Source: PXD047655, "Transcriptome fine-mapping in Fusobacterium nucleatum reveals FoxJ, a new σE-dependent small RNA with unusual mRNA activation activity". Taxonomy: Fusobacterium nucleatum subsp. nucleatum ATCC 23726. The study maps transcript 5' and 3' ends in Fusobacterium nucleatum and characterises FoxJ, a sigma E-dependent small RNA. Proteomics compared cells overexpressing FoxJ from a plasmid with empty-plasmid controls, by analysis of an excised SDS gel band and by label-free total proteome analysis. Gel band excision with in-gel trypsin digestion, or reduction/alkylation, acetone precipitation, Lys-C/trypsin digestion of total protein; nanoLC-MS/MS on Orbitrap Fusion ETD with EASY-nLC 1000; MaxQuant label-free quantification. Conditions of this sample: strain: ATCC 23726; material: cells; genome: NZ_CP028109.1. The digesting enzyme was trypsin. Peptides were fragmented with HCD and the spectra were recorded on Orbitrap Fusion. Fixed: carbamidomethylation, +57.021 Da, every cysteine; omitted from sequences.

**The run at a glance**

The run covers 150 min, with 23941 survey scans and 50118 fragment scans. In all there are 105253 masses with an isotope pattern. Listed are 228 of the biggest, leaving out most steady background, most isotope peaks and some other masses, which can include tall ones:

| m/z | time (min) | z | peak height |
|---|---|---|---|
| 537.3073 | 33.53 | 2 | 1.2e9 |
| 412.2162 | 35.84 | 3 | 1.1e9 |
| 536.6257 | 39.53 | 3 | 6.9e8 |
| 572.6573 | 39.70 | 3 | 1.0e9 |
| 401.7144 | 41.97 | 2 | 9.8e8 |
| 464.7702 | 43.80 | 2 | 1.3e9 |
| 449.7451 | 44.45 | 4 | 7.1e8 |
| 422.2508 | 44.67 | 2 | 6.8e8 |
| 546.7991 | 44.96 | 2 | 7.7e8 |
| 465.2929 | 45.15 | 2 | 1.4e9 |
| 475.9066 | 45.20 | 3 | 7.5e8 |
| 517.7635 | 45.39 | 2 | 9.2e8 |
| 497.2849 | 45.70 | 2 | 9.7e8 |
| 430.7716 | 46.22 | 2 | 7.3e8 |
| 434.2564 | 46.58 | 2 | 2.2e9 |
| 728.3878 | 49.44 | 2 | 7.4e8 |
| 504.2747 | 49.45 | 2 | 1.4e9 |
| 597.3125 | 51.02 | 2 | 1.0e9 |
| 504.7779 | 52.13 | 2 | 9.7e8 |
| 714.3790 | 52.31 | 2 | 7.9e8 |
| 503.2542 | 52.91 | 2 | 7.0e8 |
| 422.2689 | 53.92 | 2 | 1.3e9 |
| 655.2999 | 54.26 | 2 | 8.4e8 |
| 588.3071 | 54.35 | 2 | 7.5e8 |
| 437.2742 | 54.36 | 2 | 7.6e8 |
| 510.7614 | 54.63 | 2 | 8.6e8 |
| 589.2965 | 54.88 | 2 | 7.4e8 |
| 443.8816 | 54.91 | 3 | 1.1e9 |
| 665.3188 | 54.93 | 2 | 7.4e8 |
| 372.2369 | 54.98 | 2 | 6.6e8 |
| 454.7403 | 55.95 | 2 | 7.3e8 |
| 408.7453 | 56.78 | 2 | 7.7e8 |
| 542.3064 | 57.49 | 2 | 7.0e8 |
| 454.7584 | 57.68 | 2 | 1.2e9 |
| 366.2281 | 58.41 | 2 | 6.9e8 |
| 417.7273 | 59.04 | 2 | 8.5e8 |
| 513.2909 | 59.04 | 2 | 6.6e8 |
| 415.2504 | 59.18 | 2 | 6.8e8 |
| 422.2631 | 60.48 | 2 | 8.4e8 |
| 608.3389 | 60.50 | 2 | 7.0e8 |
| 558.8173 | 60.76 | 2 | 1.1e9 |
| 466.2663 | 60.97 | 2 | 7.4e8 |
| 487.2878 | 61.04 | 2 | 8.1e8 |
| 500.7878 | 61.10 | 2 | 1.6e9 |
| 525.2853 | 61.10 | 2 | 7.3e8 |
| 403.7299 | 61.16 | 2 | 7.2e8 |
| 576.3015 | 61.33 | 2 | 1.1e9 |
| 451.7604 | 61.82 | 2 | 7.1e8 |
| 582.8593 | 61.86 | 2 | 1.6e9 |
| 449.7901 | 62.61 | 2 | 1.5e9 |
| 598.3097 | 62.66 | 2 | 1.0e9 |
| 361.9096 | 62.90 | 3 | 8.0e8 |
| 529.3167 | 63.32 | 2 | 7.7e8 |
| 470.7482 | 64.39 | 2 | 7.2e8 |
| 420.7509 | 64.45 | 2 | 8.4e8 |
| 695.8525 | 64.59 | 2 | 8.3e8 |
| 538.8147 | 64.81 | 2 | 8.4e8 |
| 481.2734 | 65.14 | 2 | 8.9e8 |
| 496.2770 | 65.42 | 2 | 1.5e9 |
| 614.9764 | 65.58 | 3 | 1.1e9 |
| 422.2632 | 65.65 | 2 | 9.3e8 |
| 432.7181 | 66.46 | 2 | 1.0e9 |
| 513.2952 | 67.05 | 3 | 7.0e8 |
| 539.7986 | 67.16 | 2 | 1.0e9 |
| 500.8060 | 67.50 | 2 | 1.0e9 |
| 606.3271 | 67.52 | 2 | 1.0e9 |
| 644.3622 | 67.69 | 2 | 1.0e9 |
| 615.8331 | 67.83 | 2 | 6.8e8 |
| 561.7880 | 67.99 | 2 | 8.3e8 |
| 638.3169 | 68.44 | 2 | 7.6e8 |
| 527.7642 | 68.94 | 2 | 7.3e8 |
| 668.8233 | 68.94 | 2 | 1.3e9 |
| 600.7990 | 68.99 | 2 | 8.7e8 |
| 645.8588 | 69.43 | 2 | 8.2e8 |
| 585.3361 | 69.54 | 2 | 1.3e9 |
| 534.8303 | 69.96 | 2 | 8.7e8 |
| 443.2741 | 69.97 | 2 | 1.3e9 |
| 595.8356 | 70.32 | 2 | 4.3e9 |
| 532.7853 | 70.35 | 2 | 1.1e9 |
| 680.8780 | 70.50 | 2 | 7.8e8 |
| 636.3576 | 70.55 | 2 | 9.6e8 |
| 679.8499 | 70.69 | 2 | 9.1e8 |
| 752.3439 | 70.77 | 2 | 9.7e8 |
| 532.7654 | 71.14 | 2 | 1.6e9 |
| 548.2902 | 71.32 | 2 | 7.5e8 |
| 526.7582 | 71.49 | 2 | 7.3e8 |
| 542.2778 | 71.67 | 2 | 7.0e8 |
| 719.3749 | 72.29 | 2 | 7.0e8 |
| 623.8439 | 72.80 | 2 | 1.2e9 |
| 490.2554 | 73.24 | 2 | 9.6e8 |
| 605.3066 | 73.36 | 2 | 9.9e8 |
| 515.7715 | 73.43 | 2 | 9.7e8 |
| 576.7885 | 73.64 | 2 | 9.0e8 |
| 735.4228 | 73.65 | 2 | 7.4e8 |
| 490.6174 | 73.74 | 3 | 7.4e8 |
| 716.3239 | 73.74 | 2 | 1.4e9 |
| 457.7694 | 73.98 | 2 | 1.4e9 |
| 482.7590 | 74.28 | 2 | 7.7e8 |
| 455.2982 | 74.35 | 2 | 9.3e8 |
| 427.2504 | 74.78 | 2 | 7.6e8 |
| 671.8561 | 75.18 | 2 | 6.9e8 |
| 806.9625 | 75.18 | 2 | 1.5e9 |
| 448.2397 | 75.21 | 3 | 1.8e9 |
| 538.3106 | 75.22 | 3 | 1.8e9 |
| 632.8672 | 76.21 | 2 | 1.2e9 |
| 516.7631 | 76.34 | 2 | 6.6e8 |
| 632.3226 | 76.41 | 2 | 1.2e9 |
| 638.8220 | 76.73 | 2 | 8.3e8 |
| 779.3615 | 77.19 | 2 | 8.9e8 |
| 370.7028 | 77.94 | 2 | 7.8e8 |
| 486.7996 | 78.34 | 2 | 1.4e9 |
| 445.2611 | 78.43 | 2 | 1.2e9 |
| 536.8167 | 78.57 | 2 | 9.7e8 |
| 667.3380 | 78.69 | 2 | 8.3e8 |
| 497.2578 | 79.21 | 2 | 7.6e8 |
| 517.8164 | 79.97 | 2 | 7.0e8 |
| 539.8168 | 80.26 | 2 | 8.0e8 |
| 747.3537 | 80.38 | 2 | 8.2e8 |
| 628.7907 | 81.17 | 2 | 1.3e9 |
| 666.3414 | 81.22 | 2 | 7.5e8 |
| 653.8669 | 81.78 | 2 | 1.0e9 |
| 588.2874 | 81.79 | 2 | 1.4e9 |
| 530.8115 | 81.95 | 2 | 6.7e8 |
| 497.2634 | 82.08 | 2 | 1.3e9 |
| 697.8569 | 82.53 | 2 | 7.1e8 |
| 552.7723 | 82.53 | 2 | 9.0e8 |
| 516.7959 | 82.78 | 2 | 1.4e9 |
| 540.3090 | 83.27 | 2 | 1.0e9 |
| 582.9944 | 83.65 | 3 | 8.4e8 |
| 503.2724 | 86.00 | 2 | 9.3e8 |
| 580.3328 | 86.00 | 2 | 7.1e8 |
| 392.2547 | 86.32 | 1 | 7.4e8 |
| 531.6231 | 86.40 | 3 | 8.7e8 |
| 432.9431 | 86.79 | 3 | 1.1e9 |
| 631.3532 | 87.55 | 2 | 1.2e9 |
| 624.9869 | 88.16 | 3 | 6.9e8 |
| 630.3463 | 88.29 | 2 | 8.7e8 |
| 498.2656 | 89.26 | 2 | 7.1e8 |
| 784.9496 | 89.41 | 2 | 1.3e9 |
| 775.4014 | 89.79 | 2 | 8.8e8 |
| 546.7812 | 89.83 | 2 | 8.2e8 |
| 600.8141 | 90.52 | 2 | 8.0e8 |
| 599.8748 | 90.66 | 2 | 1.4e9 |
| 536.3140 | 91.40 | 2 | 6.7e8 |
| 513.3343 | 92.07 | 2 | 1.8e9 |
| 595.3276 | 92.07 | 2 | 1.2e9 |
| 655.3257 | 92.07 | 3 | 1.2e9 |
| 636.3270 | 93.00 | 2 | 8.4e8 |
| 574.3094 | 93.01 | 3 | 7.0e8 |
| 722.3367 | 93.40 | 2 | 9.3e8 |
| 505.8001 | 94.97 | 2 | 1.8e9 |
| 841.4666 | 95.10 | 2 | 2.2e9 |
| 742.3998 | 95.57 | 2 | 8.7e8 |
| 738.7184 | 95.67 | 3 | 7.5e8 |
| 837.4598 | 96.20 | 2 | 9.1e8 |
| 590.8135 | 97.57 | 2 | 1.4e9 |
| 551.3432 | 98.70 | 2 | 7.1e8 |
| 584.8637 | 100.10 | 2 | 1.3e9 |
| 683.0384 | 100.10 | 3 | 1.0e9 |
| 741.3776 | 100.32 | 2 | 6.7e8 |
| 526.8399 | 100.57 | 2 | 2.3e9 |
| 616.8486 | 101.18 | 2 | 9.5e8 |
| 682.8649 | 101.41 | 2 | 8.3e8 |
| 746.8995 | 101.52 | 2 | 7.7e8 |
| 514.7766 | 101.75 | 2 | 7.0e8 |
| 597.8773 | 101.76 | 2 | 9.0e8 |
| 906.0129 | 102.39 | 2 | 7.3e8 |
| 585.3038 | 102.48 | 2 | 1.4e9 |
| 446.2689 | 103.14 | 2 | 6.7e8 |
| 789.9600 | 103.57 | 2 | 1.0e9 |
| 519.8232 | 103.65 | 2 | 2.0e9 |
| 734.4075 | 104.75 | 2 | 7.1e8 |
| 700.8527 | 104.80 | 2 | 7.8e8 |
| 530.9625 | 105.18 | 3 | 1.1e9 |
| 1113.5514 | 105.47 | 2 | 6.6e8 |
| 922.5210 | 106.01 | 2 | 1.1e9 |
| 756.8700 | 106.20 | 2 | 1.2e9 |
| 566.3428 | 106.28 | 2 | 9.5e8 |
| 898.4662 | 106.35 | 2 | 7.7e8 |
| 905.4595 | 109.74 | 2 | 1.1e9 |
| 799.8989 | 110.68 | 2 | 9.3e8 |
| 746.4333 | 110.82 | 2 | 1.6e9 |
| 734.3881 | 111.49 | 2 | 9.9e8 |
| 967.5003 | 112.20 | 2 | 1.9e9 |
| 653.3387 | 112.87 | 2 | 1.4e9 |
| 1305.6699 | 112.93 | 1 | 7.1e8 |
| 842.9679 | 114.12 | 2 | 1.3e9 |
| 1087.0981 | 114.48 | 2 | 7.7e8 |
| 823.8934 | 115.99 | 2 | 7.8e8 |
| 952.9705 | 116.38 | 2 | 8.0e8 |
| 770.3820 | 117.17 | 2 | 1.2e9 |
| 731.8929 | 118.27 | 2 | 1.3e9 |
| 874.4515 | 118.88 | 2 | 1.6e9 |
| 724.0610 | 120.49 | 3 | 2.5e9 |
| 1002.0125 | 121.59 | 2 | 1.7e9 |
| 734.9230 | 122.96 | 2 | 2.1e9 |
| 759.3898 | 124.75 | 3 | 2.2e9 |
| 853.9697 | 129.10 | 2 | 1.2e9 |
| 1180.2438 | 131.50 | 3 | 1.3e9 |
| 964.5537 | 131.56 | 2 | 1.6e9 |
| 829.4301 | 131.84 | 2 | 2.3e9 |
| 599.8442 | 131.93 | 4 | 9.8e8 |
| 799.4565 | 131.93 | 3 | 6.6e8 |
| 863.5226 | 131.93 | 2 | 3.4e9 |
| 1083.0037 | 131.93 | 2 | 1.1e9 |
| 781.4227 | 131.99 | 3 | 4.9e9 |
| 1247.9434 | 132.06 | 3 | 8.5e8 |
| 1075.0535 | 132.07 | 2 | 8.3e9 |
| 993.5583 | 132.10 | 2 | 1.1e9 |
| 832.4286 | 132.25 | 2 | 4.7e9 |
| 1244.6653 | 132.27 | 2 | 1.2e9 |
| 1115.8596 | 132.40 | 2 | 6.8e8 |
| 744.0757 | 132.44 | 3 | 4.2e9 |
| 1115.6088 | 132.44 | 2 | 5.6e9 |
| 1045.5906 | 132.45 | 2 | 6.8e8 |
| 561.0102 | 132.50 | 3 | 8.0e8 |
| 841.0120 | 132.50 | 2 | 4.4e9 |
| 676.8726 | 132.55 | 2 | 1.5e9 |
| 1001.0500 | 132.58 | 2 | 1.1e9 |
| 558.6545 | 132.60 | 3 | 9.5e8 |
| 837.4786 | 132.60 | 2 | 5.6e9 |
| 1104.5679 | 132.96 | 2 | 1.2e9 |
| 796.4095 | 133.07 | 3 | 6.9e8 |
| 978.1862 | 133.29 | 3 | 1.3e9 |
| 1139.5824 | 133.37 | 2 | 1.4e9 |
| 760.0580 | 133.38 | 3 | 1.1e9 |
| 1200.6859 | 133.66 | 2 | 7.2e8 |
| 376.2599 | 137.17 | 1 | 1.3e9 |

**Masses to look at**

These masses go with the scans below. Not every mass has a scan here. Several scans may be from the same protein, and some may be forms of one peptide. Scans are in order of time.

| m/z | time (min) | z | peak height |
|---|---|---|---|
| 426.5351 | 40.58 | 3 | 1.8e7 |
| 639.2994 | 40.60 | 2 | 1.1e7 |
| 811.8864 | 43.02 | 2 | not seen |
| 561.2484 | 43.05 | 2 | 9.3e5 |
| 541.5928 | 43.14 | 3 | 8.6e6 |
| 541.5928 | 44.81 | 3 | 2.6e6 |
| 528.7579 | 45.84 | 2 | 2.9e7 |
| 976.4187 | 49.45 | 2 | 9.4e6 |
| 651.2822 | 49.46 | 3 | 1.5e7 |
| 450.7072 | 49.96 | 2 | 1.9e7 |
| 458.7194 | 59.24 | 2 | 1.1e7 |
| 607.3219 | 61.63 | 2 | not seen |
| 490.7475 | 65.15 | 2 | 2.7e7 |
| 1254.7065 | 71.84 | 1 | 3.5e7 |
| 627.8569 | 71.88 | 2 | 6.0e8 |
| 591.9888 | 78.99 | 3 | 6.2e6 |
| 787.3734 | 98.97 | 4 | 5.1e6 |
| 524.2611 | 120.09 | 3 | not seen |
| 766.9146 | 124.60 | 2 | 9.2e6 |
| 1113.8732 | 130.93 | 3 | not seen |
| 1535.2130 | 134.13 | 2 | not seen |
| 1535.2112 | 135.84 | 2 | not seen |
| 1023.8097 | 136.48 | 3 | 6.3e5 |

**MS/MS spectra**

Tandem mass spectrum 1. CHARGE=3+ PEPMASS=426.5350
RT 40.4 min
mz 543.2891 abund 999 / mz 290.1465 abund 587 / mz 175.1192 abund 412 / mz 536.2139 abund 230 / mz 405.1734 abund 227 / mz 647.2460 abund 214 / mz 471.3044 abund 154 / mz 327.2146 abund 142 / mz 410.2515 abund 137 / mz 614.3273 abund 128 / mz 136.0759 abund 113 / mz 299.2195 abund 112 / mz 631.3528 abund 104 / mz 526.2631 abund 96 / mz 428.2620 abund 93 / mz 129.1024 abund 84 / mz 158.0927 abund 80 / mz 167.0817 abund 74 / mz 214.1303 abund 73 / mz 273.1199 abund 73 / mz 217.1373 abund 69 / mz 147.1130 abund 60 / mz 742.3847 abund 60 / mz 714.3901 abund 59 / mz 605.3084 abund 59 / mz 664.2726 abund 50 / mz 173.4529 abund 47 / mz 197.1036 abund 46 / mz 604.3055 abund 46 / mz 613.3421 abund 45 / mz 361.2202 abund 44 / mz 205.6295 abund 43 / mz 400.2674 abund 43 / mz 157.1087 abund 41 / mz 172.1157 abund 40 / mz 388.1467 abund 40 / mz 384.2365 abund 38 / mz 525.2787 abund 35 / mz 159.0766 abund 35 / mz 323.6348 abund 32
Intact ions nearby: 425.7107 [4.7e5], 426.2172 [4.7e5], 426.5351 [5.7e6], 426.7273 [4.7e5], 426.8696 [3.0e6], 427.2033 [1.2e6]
Leading candidate: RGLTDAQMDDR
Conf.: 99%
Fragment assignments: y1-H2O = 157.1087 | y1-NH3 = 158.0927 | y1 = 175.1192 | b2-NH3 = 197.1036 | b4-H2O(2+) = 205.6295 | b2 = 214.1303 | y2-NH3 = 273.1199 | y2 = 290.1465 | a3 = 299.2195 | y5-H2O(2+) = 323.6348 | b3 = 327.2146 | y3-NH3 = 388.1467 | a4 = 400.2674 | y3 = 405.1734 | b4-H2O = 410.2515 | b4 = 428.2620 | b5-H2O = 525.2787 | b5-NH3 = 526.2631 | y4 = 536.2139 | b5 = 543.2891 | b6 = 614.3273 | y5-NH3 = 647.2460 | y5 = 664.2726 | a7 = 714.3901 | b7 = 742.3847

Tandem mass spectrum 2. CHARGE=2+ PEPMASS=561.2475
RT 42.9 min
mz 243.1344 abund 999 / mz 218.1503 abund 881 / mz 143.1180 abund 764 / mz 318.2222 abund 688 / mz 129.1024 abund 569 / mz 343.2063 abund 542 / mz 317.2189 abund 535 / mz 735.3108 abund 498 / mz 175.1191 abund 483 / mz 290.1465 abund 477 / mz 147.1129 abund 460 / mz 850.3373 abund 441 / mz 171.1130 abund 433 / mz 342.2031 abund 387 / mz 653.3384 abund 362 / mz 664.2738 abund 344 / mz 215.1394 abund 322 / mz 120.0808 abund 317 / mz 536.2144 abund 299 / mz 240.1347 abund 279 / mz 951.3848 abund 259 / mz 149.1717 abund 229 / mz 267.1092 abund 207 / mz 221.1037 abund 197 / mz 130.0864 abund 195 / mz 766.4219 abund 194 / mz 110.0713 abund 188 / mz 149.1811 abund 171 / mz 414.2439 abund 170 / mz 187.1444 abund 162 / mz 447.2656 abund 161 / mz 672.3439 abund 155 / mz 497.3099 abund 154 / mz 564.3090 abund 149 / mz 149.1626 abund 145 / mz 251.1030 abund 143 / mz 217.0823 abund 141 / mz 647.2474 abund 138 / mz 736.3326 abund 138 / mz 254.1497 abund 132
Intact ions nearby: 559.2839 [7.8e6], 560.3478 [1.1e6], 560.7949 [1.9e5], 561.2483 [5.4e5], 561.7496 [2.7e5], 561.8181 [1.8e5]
Compared with scan 1, the neutral mass is about 156.10 Da lighter. The peaks in common include scan 1's y1, y2, y4 and y5. Shifted by that mass: scan 1's b3 to 171.1130 (b2 here).
Leading candidate: GLTDAQMDDR
Conf.: 99%
Fragment assignments: a2 = 143.1180 | b2 = 171.1130 | y1 = 175.1191 | b3-H2O = 254.1497 | y2 = 290.1465 | y4 = 536.2144 | y5-NH3 = 647.2474 | y5 = 664.2738 | y6 = 735.3108 | y7 = 850.3373 | y8 = 951.3848

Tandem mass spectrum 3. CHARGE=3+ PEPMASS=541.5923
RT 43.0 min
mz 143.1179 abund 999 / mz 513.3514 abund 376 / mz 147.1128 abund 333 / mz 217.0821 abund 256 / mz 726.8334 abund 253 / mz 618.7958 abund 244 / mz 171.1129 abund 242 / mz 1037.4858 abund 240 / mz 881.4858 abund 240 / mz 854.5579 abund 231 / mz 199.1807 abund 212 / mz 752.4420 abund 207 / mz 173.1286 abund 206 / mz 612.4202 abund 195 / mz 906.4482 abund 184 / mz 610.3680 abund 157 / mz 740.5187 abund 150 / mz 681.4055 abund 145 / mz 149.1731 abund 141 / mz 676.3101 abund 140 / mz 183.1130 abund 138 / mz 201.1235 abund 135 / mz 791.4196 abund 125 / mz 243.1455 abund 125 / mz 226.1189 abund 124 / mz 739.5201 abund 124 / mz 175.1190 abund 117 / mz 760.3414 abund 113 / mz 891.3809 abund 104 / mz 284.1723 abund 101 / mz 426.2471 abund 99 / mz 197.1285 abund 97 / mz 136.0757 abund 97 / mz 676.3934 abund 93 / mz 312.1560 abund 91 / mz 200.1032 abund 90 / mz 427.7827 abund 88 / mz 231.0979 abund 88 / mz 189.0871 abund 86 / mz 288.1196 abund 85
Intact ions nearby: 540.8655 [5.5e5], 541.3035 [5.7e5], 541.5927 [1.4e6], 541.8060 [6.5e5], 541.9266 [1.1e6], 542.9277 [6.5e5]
Relative to scan 2, the neutral mass is about 501.27 Da heavier. Shared peaks include that scan's b2. Shifted by that mass: that scan's y1 to 676.3934 (y5 here), y2 to 791.4196 (y6 here), y4 to 1037.4858 (y8 here).
Leading candidate: GLTDAQMDDRMNKK
Conf.: 99%
Fragment assignments: a2 = 143.1179 | y1 = 147.1128 | b2 = 171.1129 | internal-TDA = 288.1196 | y10(2+) = 618.7958 | y11(2+) = 676.3101 | y5 = 676.3934 | y12(2+) = 726.8334 | y6 = 791.4196 | y7 = 906.4482 | y8 = 1037.4858
Another precursor seems to contribute: VTEAAALAAHK, 2+, precursor 541.30. Ions: b2 = 201.1235 | y2 = 284.1723 | y4 = 426.2471 | y6 = 610.3680 | y7 = 681.4055 | y8 = 752.4420 | y9 = 881.4858

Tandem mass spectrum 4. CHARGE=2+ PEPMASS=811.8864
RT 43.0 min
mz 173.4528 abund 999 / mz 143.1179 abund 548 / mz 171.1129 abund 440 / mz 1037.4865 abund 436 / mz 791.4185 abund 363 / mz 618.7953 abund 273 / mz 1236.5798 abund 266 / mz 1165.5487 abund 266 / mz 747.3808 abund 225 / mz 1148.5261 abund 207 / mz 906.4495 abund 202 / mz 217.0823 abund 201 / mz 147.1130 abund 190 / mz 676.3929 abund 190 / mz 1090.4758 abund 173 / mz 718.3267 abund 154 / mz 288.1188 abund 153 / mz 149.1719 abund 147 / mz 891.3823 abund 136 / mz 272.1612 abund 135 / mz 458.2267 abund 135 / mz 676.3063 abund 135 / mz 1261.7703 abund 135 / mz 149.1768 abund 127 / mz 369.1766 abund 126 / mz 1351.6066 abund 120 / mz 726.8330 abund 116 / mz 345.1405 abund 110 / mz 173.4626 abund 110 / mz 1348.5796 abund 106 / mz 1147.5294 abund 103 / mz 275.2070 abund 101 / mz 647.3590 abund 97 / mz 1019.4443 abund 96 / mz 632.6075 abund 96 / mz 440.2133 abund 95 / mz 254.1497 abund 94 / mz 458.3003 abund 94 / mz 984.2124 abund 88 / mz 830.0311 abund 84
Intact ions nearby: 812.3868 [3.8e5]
The same neutral mass as scan 3, at another charge and at about the same time. Shared peaks include scan 3's y1, y5, y6, y7, y8, y10(2+), y11(2+) and y12(2+).
Leading candidate: GLTDAQMDDRMNKK
Conf.: 99%
Fragment assignments: a2 = 143.1179 | y1 = 147.1130 | b2 = 171.1129 | internal-TD = 217.0823 | b3-H2O = 254.1497 | b3 = 272.1612 | y2 = 275.2070 | internal-TDA = 288.1188 | b4-H2O = 369.1766 | b5-H2O = 440.2133 | b5 = 458.2267 | y10(2+) = 618.7953 | y11(2+) = 676.3063 | y5 = 676.3929 | y12-NH3(2+) = 718.3267 | y12(2+) = 726.8330 | y6 = 791.4185 | y7 = 906.4495 | y8 = 1037.4865 | y9-H2O = 1147.5294 | y9-NH3 = 1148.5261 | y9 = 1165.5487 | y10 = 1236.5798 | b12 = 1348.5796 | y11 = 1351.6066

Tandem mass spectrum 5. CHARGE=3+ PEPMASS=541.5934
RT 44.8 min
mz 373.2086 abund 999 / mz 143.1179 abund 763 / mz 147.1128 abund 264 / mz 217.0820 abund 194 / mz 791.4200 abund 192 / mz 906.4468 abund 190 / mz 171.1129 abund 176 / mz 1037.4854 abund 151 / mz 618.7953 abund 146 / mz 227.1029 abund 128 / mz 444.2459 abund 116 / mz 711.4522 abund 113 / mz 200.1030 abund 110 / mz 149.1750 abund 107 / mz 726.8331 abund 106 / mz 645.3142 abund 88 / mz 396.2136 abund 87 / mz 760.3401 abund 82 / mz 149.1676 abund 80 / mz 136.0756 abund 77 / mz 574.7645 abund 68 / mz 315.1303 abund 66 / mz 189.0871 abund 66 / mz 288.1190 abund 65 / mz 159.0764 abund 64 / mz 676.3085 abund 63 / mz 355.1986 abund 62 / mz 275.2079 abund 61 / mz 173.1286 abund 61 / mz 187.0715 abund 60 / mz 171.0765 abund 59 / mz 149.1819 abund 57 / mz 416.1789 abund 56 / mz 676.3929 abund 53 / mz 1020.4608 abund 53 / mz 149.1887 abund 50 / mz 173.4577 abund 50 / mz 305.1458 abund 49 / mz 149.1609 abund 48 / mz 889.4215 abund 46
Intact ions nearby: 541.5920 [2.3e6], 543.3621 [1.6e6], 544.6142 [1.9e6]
The same neutral mass as scan 4, in a different charge state, but 2 min later. The peaks in common include scan 4's y2, y5, y6, y7, y8, y10(2+), y11(2+) and y12(2+).
Leading candidate: GLTDAQMDDRMNKK
Conf.: 99%
Fragment assignments: a2 = 143.1179 | y1 = 147.1128 | internal-DA-CO = 159.0764 | b2 = 171.1129 | internal-DA = 187.0715 | internal-TD-CO = 189.0871 | internal-AQ = 200.1030 | internal-TD = 217.0820 | y2 = 275.2079 | internal-TDA = 288.1190 | internal-DAQ = 315.1303 | y6(2+) = 396.2136 | internal-TDAQ = 416.1789 | y9-NH3(2+) = 574.7645 | y10(2+) = 618.7953 | y11(2+) = 676.3085 | y5 = 676.3929 | y12(2+) = 726.8331 | y6 = 791.4200 | y7-NH3 = 889.4215 | y7 = 906.4468 | y8-NH3 = 1020.4608 | y8 = 1037.4854

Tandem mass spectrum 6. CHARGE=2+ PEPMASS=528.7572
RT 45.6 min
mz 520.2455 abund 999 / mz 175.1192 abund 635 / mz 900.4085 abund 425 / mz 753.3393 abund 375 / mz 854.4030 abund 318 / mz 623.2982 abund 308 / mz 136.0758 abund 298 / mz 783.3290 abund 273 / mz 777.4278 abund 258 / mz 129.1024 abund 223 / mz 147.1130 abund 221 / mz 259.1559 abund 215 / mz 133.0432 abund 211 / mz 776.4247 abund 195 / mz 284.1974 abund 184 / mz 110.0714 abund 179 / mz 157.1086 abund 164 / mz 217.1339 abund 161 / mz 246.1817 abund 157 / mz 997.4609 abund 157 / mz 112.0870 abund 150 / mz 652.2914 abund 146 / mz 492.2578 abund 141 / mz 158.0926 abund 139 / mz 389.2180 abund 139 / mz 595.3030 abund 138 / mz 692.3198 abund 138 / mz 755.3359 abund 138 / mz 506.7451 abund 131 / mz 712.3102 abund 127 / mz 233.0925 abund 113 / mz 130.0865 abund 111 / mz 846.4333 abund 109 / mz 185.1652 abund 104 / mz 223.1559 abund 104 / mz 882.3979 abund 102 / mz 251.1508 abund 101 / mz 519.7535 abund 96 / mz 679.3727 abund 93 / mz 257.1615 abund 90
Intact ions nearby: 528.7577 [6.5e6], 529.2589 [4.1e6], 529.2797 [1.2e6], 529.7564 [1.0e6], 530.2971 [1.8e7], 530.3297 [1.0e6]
Leading candidate: RFTSMCVR
Conf.: 99%
Fragment assignments: R-NH3 immonium = 112.0870 | C(cam) immonium = 133.0432 | y1-H2O = 157.1086 | y1-NH3 = 158.0926 | y1 = 175.1192 | y2-NH3 = 257.1615 | b4 = 492.2578 | p-H2O(2+) = 519.7535 | p-NH3(2+) = 520.2455 | a5 = 595.3030 | b5 = 623.2982 | y5 = 652.2914 | y6 = 753.3393 | a6 = 755.3359 | b6 = 783.3290 | a7 = 854.4030 | b7 = 882.3979 | y7 = 900.4085

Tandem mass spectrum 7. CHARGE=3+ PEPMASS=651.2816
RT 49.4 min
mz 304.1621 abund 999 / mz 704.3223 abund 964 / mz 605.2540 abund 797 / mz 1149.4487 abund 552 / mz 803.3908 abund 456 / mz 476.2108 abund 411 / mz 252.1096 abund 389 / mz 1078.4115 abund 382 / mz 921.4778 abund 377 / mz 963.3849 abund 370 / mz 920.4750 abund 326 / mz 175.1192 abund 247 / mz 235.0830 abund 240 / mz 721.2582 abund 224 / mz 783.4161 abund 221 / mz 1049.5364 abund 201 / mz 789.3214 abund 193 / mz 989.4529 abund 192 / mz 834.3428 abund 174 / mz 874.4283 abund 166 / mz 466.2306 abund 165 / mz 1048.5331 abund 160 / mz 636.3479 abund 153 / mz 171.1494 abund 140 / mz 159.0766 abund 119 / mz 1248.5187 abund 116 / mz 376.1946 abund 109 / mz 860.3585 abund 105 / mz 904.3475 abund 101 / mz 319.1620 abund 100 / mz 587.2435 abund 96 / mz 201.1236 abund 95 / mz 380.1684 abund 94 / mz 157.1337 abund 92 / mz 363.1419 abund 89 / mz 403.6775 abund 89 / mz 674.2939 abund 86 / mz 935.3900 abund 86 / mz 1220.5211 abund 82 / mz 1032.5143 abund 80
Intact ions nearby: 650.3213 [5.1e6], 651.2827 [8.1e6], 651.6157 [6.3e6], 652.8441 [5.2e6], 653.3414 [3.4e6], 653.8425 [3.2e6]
Leading candidate: SSDCRDLEN(deam)AVVEGDER
Conf.: 99%
Fragment assignments: y1 = 175.1192 | y2 = 304.1621 | y4 = 476.2108 | y5-H2O = 587.2435 | y5 = 605.2540 | b12(2+) = 674.2939 | y6 = 704.3223 | b6 = 721.2582 | y7 = 803.3908 | b7 = 834.3428 | y8 = 874.4283 | a8 = 935.3900 | b8 = 963.3849 | y9 = 989.4529 | b9 = 1078.4115 | b10 = 1149.4487 | a11 = 1220.5211 | b11 = 1248.5187

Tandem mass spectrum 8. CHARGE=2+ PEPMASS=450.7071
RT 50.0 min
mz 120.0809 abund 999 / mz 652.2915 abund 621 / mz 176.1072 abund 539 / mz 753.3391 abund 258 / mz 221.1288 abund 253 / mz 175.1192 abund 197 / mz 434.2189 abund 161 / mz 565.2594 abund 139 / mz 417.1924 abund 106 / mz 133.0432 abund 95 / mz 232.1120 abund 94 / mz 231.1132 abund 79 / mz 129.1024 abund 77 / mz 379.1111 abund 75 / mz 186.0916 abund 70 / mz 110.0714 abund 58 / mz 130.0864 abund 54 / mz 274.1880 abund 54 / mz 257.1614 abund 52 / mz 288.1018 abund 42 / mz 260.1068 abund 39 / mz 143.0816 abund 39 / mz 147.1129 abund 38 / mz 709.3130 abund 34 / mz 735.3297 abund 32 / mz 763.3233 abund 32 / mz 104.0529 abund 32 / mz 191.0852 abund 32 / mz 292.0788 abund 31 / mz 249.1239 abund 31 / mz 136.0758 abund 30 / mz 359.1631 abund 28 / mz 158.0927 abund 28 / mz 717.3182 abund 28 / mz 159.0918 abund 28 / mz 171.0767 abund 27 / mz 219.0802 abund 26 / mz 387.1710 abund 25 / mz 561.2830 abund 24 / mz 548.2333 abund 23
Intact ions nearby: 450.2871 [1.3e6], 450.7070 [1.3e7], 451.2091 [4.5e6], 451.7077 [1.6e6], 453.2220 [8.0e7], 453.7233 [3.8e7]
Compared with scan 6, this peptide measures about 156.10 Da lighter. Shared peaks include scan 6's y1, y5 and y6.
Leading candidate: FTSMCVR
Conf.: 99%
Fragment assignments: M immonium = 104.0529 | F immonium = 120.0809 | C(cam) immonium = 133.0432 | y1-NH3 = 158.0927 | y1 = 175.1192 | internal-SM-CO = 191.0852 | internal-SM = 219.0802 | a2 = 221.1288 | b2-H2O = 231.1132 | internal-CV-CO = 232.1120 | b2 = 249.1239 | y2-NH3 = 257.1614 | internal-CV = 260.1068 | y2 = 274.1880 | internal-MC = 292.0788 | internal-SMC = 379.1111 | y3-NH3 = 417.1924 | y3 = 434.2189 | y4-NH3 = 548.2333 | y4 = 565.2594 | y5 = 652.2915 | y6-H2O = 735.3297 | y6 = 753.3391

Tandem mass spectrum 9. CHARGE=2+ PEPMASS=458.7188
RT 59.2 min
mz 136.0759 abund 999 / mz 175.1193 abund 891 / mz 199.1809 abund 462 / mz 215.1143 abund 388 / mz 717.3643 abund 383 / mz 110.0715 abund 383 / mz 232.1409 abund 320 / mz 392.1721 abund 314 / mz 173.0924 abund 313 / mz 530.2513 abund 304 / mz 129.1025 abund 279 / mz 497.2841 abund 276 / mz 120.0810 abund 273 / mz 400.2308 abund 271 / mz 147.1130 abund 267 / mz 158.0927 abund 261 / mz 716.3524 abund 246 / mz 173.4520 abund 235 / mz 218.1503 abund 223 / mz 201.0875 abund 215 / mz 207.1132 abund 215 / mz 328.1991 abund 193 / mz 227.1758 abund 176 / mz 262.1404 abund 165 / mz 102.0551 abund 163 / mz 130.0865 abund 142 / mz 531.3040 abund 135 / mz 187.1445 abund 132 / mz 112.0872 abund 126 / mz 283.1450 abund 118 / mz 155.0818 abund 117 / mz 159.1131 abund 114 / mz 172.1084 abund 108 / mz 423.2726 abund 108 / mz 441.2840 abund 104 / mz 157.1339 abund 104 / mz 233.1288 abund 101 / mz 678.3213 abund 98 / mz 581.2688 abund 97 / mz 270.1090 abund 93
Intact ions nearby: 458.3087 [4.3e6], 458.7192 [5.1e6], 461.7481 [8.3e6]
Leading candidate: AESVSMHR
Conf.: 35%
Fragment assignments: E immonium = 102.0551 | H immonium = 110.0715 | R-NH3 immonium = 112.0872 | y1-NH3 = 158.0927 | a2 = 173.0924 | y1 = 175.1193 | b2 = 201.0875 | b3-H2O = 270.1090 | y4 = 530.2513 | y6 = 716.3524

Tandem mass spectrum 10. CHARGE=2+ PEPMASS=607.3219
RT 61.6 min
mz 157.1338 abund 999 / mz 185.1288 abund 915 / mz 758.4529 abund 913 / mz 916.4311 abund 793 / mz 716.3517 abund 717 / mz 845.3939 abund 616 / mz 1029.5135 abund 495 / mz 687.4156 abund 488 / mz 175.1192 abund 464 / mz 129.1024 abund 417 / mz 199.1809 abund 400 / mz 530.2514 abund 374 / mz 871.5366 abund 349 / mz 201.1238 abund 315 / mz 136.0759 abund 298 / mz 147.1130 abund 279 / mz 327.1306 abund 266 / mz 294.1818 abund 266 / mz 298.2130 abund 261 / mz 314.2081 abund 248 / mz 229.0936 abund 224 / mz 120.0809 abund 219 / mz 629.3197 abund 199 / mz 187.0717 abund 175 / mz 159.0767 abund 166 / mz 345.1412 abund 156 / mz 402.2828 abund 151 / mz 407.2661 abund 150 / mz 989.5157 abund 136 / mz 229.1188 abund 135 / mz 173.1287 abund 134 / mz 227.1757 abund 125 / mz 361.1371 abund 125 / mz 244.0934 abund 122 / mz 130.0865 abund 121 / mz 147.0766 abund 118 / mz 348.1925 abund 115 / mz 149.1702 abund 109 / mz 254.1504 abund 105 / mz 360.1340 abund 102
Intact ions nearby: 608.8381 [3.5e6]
Leading candidate: AILAESVSMHR
Conf.: 99%
Fragment assignments: a2 = 157.1338 | y1 = 175.1192 | b2 = 185.1288 | internal-IL-CO = 199.1809 | internal-IL = 227.1757 | b3 = 298.2130 | y4 = 530.2514 | y5 = 629.3197 | y6 = 716.3517 | y7 = 845.3939 | y8 = 916.4311 | y9 = 1029.5135

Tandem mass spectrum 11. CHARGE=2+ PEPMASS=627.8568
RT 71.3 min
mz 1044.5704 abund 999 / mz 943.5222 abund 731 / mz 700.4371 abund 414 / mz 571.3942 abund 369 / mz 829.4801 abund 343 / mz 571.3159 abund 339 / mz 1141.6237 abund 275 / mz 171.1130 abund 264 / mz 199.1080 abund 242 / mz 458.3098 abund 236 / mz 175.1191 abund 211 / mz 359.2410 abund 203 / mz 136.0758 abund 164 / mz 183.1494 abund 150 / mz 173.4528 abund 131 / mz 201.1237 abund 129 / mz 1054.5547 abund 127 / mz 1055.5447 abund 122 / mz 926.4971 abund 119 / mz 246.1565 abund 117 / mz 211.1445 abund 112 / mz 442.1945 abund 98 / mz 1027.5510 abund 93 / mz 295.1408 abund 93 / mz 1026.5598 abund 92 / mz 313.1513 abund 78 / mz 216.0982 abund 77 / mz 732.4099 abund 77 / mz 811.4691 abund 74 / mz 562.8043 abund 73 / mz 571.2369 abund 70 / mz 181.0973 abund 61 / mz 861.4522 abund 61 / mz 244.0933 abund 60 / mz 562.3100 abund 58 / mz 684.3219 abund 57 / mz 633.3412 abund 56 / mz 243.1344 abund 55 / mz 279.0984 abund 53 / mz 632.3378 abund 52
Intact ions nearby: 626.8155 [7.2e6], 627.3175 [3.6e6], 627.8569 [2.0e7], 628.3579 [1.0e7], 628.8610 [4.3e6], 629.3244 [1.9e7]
Leading candidate: IPTNEELVIAR
Conf.: 99%
Fragment assignments: internal-PT-CO = 171.1130 | y1 = 175.1191 | internal-PT-H2O = 181.0973 | a2 = 183.1494 | internal-PT = 199.1080 | b2 = 211.1445 | internal-TN = 216.0982 | internal-EL = 243.1344 | internal-NE = 244.0933 | y2 = 246.1565 | internal-PTN-H2O = 295.1408 | internal-PTN = 313.1513 | y3 = 359.2410 | internal-PTNE = 442.1945 | y4 = 458.3098 | y10-H2O(2+) = 562.3100 | y10-NH3(2+) = 562.8043 | internal-PTNEE = 571.2369 | y10(2+) = 571.3159 | y5 = 571.3942 | b6 = 684.3219 | y6 = 700.4371 | y7-H2O = 811.4691 | y7 = 829.4801 | y8-NH3 = 926.4971 | y8 = 943.5222 | y9-H2O = 1026.5598 | y9-NH3 = 1027.5510 | y9 = 1044.5704 | y10 = 1141.6237

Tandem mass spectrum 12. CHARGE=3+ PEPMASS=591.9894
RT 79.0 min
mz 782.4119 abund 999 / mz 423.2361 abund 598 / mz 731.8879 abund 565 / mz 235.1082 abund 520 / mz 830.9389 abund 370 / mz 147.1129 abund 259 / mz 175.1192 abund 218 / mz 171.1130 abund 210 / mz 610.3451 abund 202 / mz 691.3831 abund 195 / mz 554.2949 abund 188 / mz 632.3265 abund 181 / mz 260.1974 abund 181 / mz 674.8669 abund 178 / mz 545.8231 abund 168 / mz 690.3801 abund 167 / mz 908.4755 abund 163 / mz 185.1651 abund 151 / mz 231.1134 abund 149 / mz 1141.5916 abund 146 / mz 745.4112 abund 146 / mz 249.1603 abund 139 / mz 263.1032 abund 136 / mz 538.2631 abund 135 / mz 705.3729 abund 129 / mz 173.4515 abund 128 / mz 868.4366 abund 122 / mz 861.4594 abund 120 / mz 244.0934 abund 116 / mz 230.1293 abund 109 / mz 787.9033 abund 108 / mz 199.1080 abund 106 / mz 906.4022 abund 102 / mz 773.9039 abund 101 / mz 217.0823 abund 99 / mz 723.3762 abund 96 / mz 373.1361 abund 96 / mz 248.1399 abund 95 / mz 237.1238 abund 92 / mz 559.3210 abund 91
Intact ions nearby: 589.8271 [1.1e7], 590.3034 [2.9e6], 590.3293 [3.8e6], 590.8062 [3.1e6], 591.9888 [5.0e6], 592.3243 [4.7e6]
Leading candidate: IPTNEELVIARDTFR
Conf.: 99%
Fragment assignments: internal-PT-CO = 171.1130 | y1 = 175.1192 | internal-PT = 199.1080 | internal-DT = 217.0823 | internal-NE = 244.0934 | internal-NEE = 373.1361 | y3 = 423.2361 | y4 = 538.2631 | y9(2+) = 545.8231 | y14(3+) = 554.2949 | y10(2+) = 610.3451 | y11(2+) = 674.8669 | y12-NH3(2+) = 723.3762 | y12(2+) = 731.8879 | y13-NH3(2+) = 773.9039 | y13(2+) = 782.4119 | y14(2+) = 830.9389 | y7-NH3 = 861.4594

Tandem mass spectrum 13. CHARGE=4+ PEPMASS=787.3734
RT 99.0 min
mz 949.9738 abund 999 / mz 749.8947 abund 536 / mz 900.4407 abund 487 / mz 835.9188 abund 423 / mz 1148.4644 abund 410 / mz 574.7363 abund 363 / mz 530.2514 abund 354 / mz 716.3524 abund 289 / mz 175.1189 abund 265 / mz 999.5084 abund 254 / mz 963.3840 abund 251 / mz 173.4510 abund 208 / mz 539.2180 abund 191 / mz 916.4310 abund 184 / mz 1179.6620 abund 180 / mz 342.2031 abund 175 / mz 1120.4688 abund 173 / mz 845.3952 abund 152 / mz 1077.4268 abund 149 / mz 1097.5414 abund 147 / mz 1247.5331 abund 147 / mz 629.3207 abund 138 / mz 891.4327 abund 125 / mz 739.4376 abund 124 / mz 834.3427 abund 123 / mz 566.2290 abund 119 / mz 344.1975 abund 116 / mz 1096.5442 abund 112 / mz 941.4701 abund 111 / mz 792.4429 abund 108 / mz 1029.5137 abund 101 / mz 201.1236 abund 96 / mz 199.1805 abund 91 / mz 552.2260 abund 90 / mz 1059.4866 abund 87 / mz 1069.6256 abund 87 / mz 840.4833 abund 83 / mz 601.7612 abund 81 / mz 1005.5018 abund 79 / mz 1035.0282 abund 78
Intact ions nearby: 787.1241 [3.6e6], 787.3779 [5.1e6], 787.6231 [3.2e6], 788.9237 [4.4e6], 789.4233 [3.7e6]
Leading candidate: SSDCRDLENAVVEGDERAILAESVSMHR as its M+1 isotope
Conf.: 99%
Fragment assignments: y1 = 175.1189 | y4 = 530.2514 | b9(2+) = 539.2180 | b10-NH3(2+) = 566.2290 | b10(2+) = 574.7363 | y5 = 629.3207 | y6 = 716.3524 | y13(2+) = 749.8947 | b7 = 834.3427 | y15(2+) = 835.9188 | y7 = 845.3952 | y16-H2O(2+) = 891.4327 | y16(2+) = 900.4407 | y8 = 916.4310 | y17-NH3(2+) = 941.4701 | y17(2+) = 949.9738 | b8 = 963.3840 | y18(2+) = 999.5084 | y9 = 1029.5137 | y19(2+) = 1035.0282 | b9 = 1077.4268 | a10 = 1120.4688 | b10 = 1148.4644 | b11 = 1247.5331

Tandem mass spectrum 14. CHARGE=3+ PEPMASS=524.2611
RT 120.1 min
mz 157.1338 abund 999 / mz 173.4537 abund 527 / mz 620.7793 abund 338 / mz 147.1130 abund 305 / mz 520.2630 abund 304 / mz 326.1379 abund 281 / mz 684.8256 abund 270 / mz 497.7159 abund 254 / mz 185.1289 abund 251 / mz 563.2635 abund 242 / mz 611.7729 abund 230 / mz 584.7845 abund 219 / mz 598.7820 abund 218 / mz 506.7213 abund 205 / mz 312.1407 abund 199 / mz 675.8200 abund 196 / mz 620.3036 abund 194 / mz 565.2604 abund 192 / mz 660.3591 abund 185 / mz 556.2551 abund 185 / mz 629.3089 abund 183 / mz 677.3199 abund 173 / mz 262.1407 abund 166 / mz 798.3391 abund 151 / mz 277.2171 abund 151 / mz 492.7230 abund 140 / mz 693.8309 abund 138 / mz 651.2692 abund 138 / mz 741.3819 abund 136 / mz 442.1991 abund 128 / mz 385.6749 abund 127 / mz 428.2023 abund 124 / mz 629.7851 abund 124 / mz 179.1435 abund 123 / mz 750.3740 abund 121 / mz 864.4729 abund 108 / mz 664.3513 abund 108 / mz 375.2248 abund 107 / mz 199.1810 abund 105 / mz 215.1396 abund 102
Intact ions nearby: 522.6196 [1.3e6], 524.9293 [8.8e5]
Leading candidate: ALEGLEFLGVELDK with a calcium ion in place of two protons (+37.947 Da) (unlocalised)
Conf.: 90%
Fragment assignments: y1 = 147.1130 | a2 = 157.1338 | b2 = 185.1289 | y2 = 262.1407 | y3 = 375.2248 | y11-H2O(2+) = 620.3036 | y11(2+) = 629.3089 | b6 = 651.2692 | y6 = 660.3591 | y12-H2O(2+) = 684.8256 | y12(2+) = 693.8309 | y13(2+) = 750.3740 | b7 = 798.3391

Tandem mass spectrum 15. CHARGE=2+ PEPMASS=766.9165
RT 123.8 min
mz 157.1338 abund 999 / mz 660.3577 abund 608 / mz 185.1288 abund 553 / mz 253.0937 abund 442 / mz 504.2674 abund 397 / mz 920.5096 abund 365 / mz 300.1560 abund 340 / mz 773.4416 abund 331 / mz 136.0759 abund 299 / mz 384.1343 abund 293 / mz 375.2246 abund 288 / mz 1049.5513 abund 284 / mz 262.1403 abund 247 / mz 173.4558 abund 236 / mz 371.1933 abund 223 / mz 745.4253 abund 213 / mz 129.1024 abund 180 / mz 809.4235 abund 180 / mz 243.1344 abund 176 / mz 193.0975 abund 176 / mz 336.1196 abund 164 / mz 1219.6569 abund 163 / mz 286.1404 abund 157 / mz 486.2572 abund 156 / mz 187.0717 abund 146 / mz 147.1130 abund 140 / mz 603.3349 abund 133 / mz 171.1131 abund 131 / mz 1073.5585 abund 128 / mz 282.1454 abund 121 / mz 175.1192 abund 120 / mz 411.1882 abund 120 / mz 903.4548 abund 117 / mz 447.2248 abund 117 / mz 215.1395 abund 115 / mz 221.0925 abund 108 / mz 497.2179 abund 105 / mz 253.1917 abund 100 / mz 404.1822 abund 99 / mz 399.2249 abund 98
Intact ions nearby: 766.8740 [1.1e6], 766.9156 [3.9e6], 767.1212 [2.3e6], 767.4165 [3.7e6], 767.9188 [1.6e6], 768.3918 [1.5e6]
Against scan 14, this peptide measures about 37.94 Da lighter. Shared peaks include that scan's b2, y1, y2, y3 and y6.
Leading candidate: ALEGLEFLGVELDK
Conf.: 99%
Fragment assignments: y1-H2O = 129.1024 | y1 = 147.1130 | a2 = 157.1338 | internal-GL = 171.1131 | b2 = 185.1288 | internal-EG = 187.0717 | internal-LE-CO = 215.1395 | internal-LE = 243.1344 | y2 = 262.1403 | internal-LEG-H2O = 282.1454 | internal-GVE = 286.1404 | internal-LEG = 300.1560 | b4 = 371.1933 | y3 = 375.2246 | internal-LGVE = 399.2249 | internal-GLEF = 447.2248 | y4-H2O = 486.2572 | y4 = 504.2674 | y5 = 603.3349 | y6 = 660.3577 | y7 = 773.4416 | y8 = 920.5096 | y9 = 1049.5513 | y11 = 1219.6569

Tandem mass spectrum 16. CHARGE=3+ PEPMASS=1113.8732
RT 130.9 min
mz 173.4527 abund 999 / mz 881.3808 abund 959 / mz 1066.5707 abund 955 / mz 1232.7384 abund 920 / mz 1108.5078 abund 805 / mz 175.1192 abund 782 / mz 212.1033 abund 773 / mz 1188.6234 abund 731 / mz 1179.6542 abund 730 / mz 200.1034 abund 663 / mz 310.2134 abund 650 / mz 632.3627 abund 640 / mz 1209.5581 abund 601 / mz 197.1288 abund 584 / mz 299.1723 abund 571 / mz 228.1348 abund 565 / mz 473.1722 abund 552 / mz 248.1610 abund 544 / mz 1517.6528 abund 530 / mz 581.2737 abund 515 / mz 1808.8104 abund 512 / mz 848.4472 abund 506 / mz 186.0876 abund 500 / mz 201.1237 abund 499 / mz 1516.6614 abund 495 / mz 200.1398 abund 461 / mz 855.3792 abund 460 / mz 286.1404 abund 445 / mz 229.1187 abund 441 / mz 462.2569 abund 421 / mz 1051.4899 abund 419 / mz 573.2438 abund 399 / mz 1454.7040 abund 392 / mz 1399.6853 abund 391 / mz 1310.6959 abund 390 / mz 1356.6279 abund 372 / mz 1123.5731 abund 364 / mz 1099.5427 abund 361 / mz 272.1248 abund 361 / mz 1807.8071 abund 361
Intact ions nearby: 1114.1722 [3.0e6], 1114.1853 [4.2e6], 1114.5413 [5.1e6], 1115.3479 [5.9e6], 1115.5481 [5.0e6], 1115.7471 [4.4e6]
Leading candidate: LRSYIGAYAAIMGGVDAICFTGGIGENSSMTR as its M+1 isotope
Conf.: 90%
Fragment assignments: y1 = 175.1192 | internal-GGI = 228.1348 | internal-GVD = 272.1248 | internal-VDA = 286.1404 | y5 = 581.2737 | y8 = 881.3808 | y10 = 1051.4899 | b10 = 1066.5707 | y11 = 1108.5078 | b11 = 1179.6542 | y12 = 1209.5581 | b12 = 1310.6959 | y13 = 1356.6279 | y14 = 1516.6614 | y14 13C = 1517.6528

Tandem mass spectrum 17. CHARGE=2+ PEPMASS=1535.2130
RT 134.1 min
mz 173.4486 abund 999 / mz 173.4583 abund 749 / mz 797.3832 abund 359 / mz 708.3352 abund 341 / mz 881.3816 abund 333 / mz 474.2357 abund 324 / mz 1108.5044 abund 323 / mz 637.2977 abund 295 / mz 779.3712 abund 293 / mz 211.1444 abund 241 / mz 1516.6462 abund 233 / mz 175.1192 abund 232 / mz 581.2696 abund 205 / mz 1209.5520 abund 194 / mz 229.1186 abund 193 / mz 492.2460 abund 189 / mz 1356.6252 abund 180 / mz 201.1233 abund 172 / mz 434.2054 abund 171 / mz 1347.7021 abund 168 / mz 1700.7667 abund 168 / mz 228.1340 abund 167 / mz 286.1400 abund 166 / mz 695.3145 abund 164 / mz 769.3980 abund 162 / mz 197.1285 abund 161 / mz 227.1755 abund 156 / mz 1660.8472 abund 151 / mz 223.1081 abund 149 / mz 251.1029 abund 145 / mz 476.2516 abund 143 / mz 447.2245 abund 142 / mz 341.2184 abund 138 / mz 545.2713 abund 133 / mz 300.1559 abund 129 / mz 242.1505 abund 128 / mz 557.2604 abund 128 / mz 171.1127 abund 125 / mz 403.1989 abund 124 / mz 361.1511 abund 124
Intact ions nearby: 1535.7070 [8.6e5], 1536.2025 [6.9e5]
Leading candidate: SYIGAYAAIMGGVDAICFTGGIGENSSMTR
Conf.: 90%
Fragment assignments: internal-IG = 171.1127 | y1 = 175.1192 | a2 = 223.1081 | internal-GGI = 228.1340 | internal-IGA = 242.1505 | b2 = 251.1029 | internal-VDA = 286.1400 | internal-DAI = 300.1559 | b4-H2O = 403.1989 | b5-H2O = 474.2357 | b5 = 492.2460 | y5 = 581.2696 | b6-H2O = 637.2977 | y6 = 695.3145 | b7-H2O = 708.3352 | b8-H2O = 779.3712 | b8 = 797.3832 | y8 = 881.3816 | y11 = 1108.5044 | y12 = 1209.5520 | y13 = 1356.6252 | y14 = 1516.6462 | y16 = 1700.7667

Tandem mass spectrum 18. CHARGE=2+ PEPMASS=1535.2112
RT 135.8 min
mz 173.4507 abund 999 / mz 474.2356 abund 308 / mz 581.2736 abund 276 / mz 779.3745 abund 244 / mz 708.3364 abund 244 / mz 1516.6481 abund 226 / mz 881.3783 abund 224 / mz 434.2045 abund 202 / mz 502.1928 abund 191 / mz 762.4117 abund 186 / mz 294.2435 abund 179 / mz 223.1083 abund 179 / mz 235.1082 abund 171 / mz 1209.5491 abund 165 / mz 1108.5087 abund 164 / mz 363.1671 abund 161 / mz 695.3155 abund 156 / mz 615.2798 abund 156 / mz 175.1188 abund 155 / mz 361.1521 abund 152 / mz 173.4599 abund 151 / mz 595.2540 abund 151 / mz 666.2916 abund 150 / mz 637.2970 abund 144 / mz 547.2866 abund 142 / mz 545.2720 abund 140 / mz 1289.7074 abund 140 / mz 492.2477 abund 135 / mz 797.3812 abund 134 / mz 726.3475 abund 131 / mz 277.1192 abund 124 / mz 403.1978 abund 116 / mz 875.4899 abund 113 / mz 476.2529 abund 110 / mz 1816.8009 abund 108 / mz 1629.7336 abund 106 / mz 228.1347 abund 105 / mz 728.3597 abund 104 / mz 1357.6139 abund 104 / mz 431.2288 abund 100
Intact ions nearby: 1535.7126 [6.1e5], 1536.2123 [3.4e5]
Same precursor as scan 17, but 2 min later. The peaks in common include scan 17's b8, y1, y5, y6, y8, y11, y12 and y14.
Leading candidate: SYIGAYAAIMGGVDAICFTGGIGENSSMTR
Conf.: 90%
Fragment assignments: y1 = 175.1188 | a2 = 223.1083 | internal-GGI = 228.1347 | internal-AY = 235.1082 | internal-GAYA = 363.1671 | b4-H2O = 403.1978 | b5-H2O = 474.2356 | b5 = 492.2477 | y5 = 581.2736 | b6-H2O = 637.2970 | y6 = 695.3155 | b7-H2O = 708.3364 | b7 = 726.3475 | b8-H2O = 779.3745 | b8 = 797.3812 | y8 = 881.3783 | y11 = 1108.5087 | y12 = 1209.5491 | y14 = 1516.6481 | y15 = 1629.7336

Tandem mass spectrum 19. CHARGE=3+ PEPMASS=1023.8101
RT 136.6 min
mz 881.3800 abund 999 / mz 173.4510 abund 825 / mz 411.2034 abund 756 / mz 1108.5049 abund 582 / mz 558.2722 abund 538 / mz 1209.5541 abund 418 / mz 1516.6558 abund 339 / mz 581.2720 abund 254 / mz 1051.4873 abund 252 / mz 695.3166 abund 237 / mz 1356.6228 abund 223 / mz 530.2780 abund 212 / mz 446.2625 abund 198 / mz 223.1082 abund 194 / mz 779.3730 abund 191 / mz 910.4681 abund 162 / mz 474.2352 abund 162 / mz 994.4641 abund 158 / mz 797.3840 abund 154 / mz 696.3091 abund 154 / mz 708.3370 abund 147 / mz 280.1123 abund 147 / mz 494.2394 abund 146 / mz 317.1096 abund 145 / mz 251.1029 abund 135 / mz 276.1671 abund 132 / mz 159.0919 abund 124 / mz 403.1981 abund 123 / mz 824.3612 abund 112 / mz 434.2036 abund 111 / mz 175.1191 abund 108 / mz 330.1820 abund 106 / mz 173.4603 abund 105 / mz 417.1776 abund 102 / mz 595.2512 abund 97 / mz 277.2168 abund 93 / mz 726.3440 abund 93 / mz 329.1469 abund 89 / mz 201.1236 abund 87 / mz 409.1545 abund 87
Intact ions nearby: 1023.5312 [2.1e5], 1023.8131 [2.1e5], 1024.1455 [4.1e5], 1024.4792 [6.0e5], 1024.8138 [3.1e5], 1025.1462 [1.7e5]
Same neutral mass as scan 18, at another charge. The peaks in common include scan 18's b8, y1, y5, y6, y8, y11, y12 and y14.
Leading candidate: SYIGAYAAIMGGVDAICFTGGIGENSSMTR
Conf.: 99%
Fragment assignments: y1 = 175.1191 | a2 = 223.1082 | b2 = 251.1029 | y2 = 276.1671 | internal-GGVD = 329.1469 | b4-H2O = 403.1981 | internal-CFT = 409.1545 | b5-H2O = 474.2352 | y4 = 494.2394 | y5 = 581.2720 | y6 = 695.3166 | b7-H2O = 708.3370 | b7 = 726.3440 | b8-H2O = 779.3730 | b8 = 797.3840 | y7 = 824.3612 | y8 = 881.3800 | b9 = 910.4681 | y9 = 994.4641 | y10 = 1051.4873 | y11 = 1108.5049 | y12 = 1209.5541 | y13 = 1356.6228 | y14 = 1516.6558

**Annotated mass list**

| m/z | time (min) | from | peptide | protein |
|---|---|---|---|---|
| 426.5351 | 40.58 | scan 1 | RGLTDAQMDDR | ackA |
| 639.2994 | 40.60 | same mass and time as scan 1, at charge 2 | RGLTDAQMDDR | ackA |
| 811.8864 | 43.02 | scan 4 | GLTDAQMDDRMNKK | ackA |
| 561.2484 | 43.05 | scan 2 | GLTDAQMDDR | ackA |
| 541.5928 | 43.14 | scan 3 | GLTDAQMDDRMNKK | ackA |
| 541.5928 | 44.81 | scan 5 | GLTDAQMDDRMNKK | ackA |
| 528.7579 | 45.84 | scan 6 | RFTSMCVR | atoE |
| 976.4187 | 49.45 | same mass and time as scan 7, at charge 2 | SSDCRDLEN(deam)AVVEGDER | ackA |
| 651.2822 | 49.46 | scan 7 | SSDCRDLEN(deam)AVVEGDER | ackA |
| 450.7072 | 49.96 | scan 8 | FTSMCVR | atoE |
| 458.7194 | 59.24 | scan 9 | AESVSMHR (only a guess) | ackA, if the peptide is right |
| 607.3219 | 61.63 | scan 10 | AILAESVSMHR | ackA |
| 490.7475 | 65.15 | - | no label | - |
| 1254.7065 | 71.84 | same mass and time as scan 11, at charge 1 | IPTNEELVIAR | ackA |
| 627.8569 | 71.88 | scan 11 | IPTNEELVIAR | ackA |
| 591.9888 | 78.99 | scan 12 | IPTNEELVIARDTFR | ackA |
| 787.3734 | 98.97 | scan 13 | SSDCRDLENAVVEGDERAILAESVSMHR as its M+1 isotope | ackA |
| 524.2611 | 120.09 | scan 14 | ALEGLEFLGVELDK, carrying a calcium ion in place of two protons (+37.947 Da) at an undetermined site | ackA |
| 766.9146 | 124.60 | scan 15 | ALEGLEFLGVELDK | ackA |
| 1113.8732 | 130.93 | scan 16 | LRSYIGAYAAIMGGVDAICFTGGIGENSSMTR as its M+1 isotope | ackA |
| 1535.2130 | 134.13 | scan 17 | SYIGAYAAIMGGVDAICFTGGIGENSSMTR | ackA |
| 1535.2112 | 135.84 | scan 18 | SYIGAYAAIMGGVDAICFTGGIGENSSMTR | ackA |
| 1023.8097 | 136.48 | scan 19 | SYIGAYAAIMGGVDAICFTGGIGENSSMTR | ackA |

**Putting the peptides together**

- Scans 1, 2, 3, 4, 5, 7, 10, 11, 12, 13, 14, 15, 16, 17, 18 and 19: 11 peptides of Acetate kinase (ackA, Q8RED7). These scans cover residues 257-271, 281-340, 343-356 and 381-395 of its 398 residues. Scan 9 may belong here too.
- Scans 6 and 8: 2 peptides of Putative TIGR00366 family protein (atoE, D5RCR9). These scans cover residues 13-20 of its 458 residues.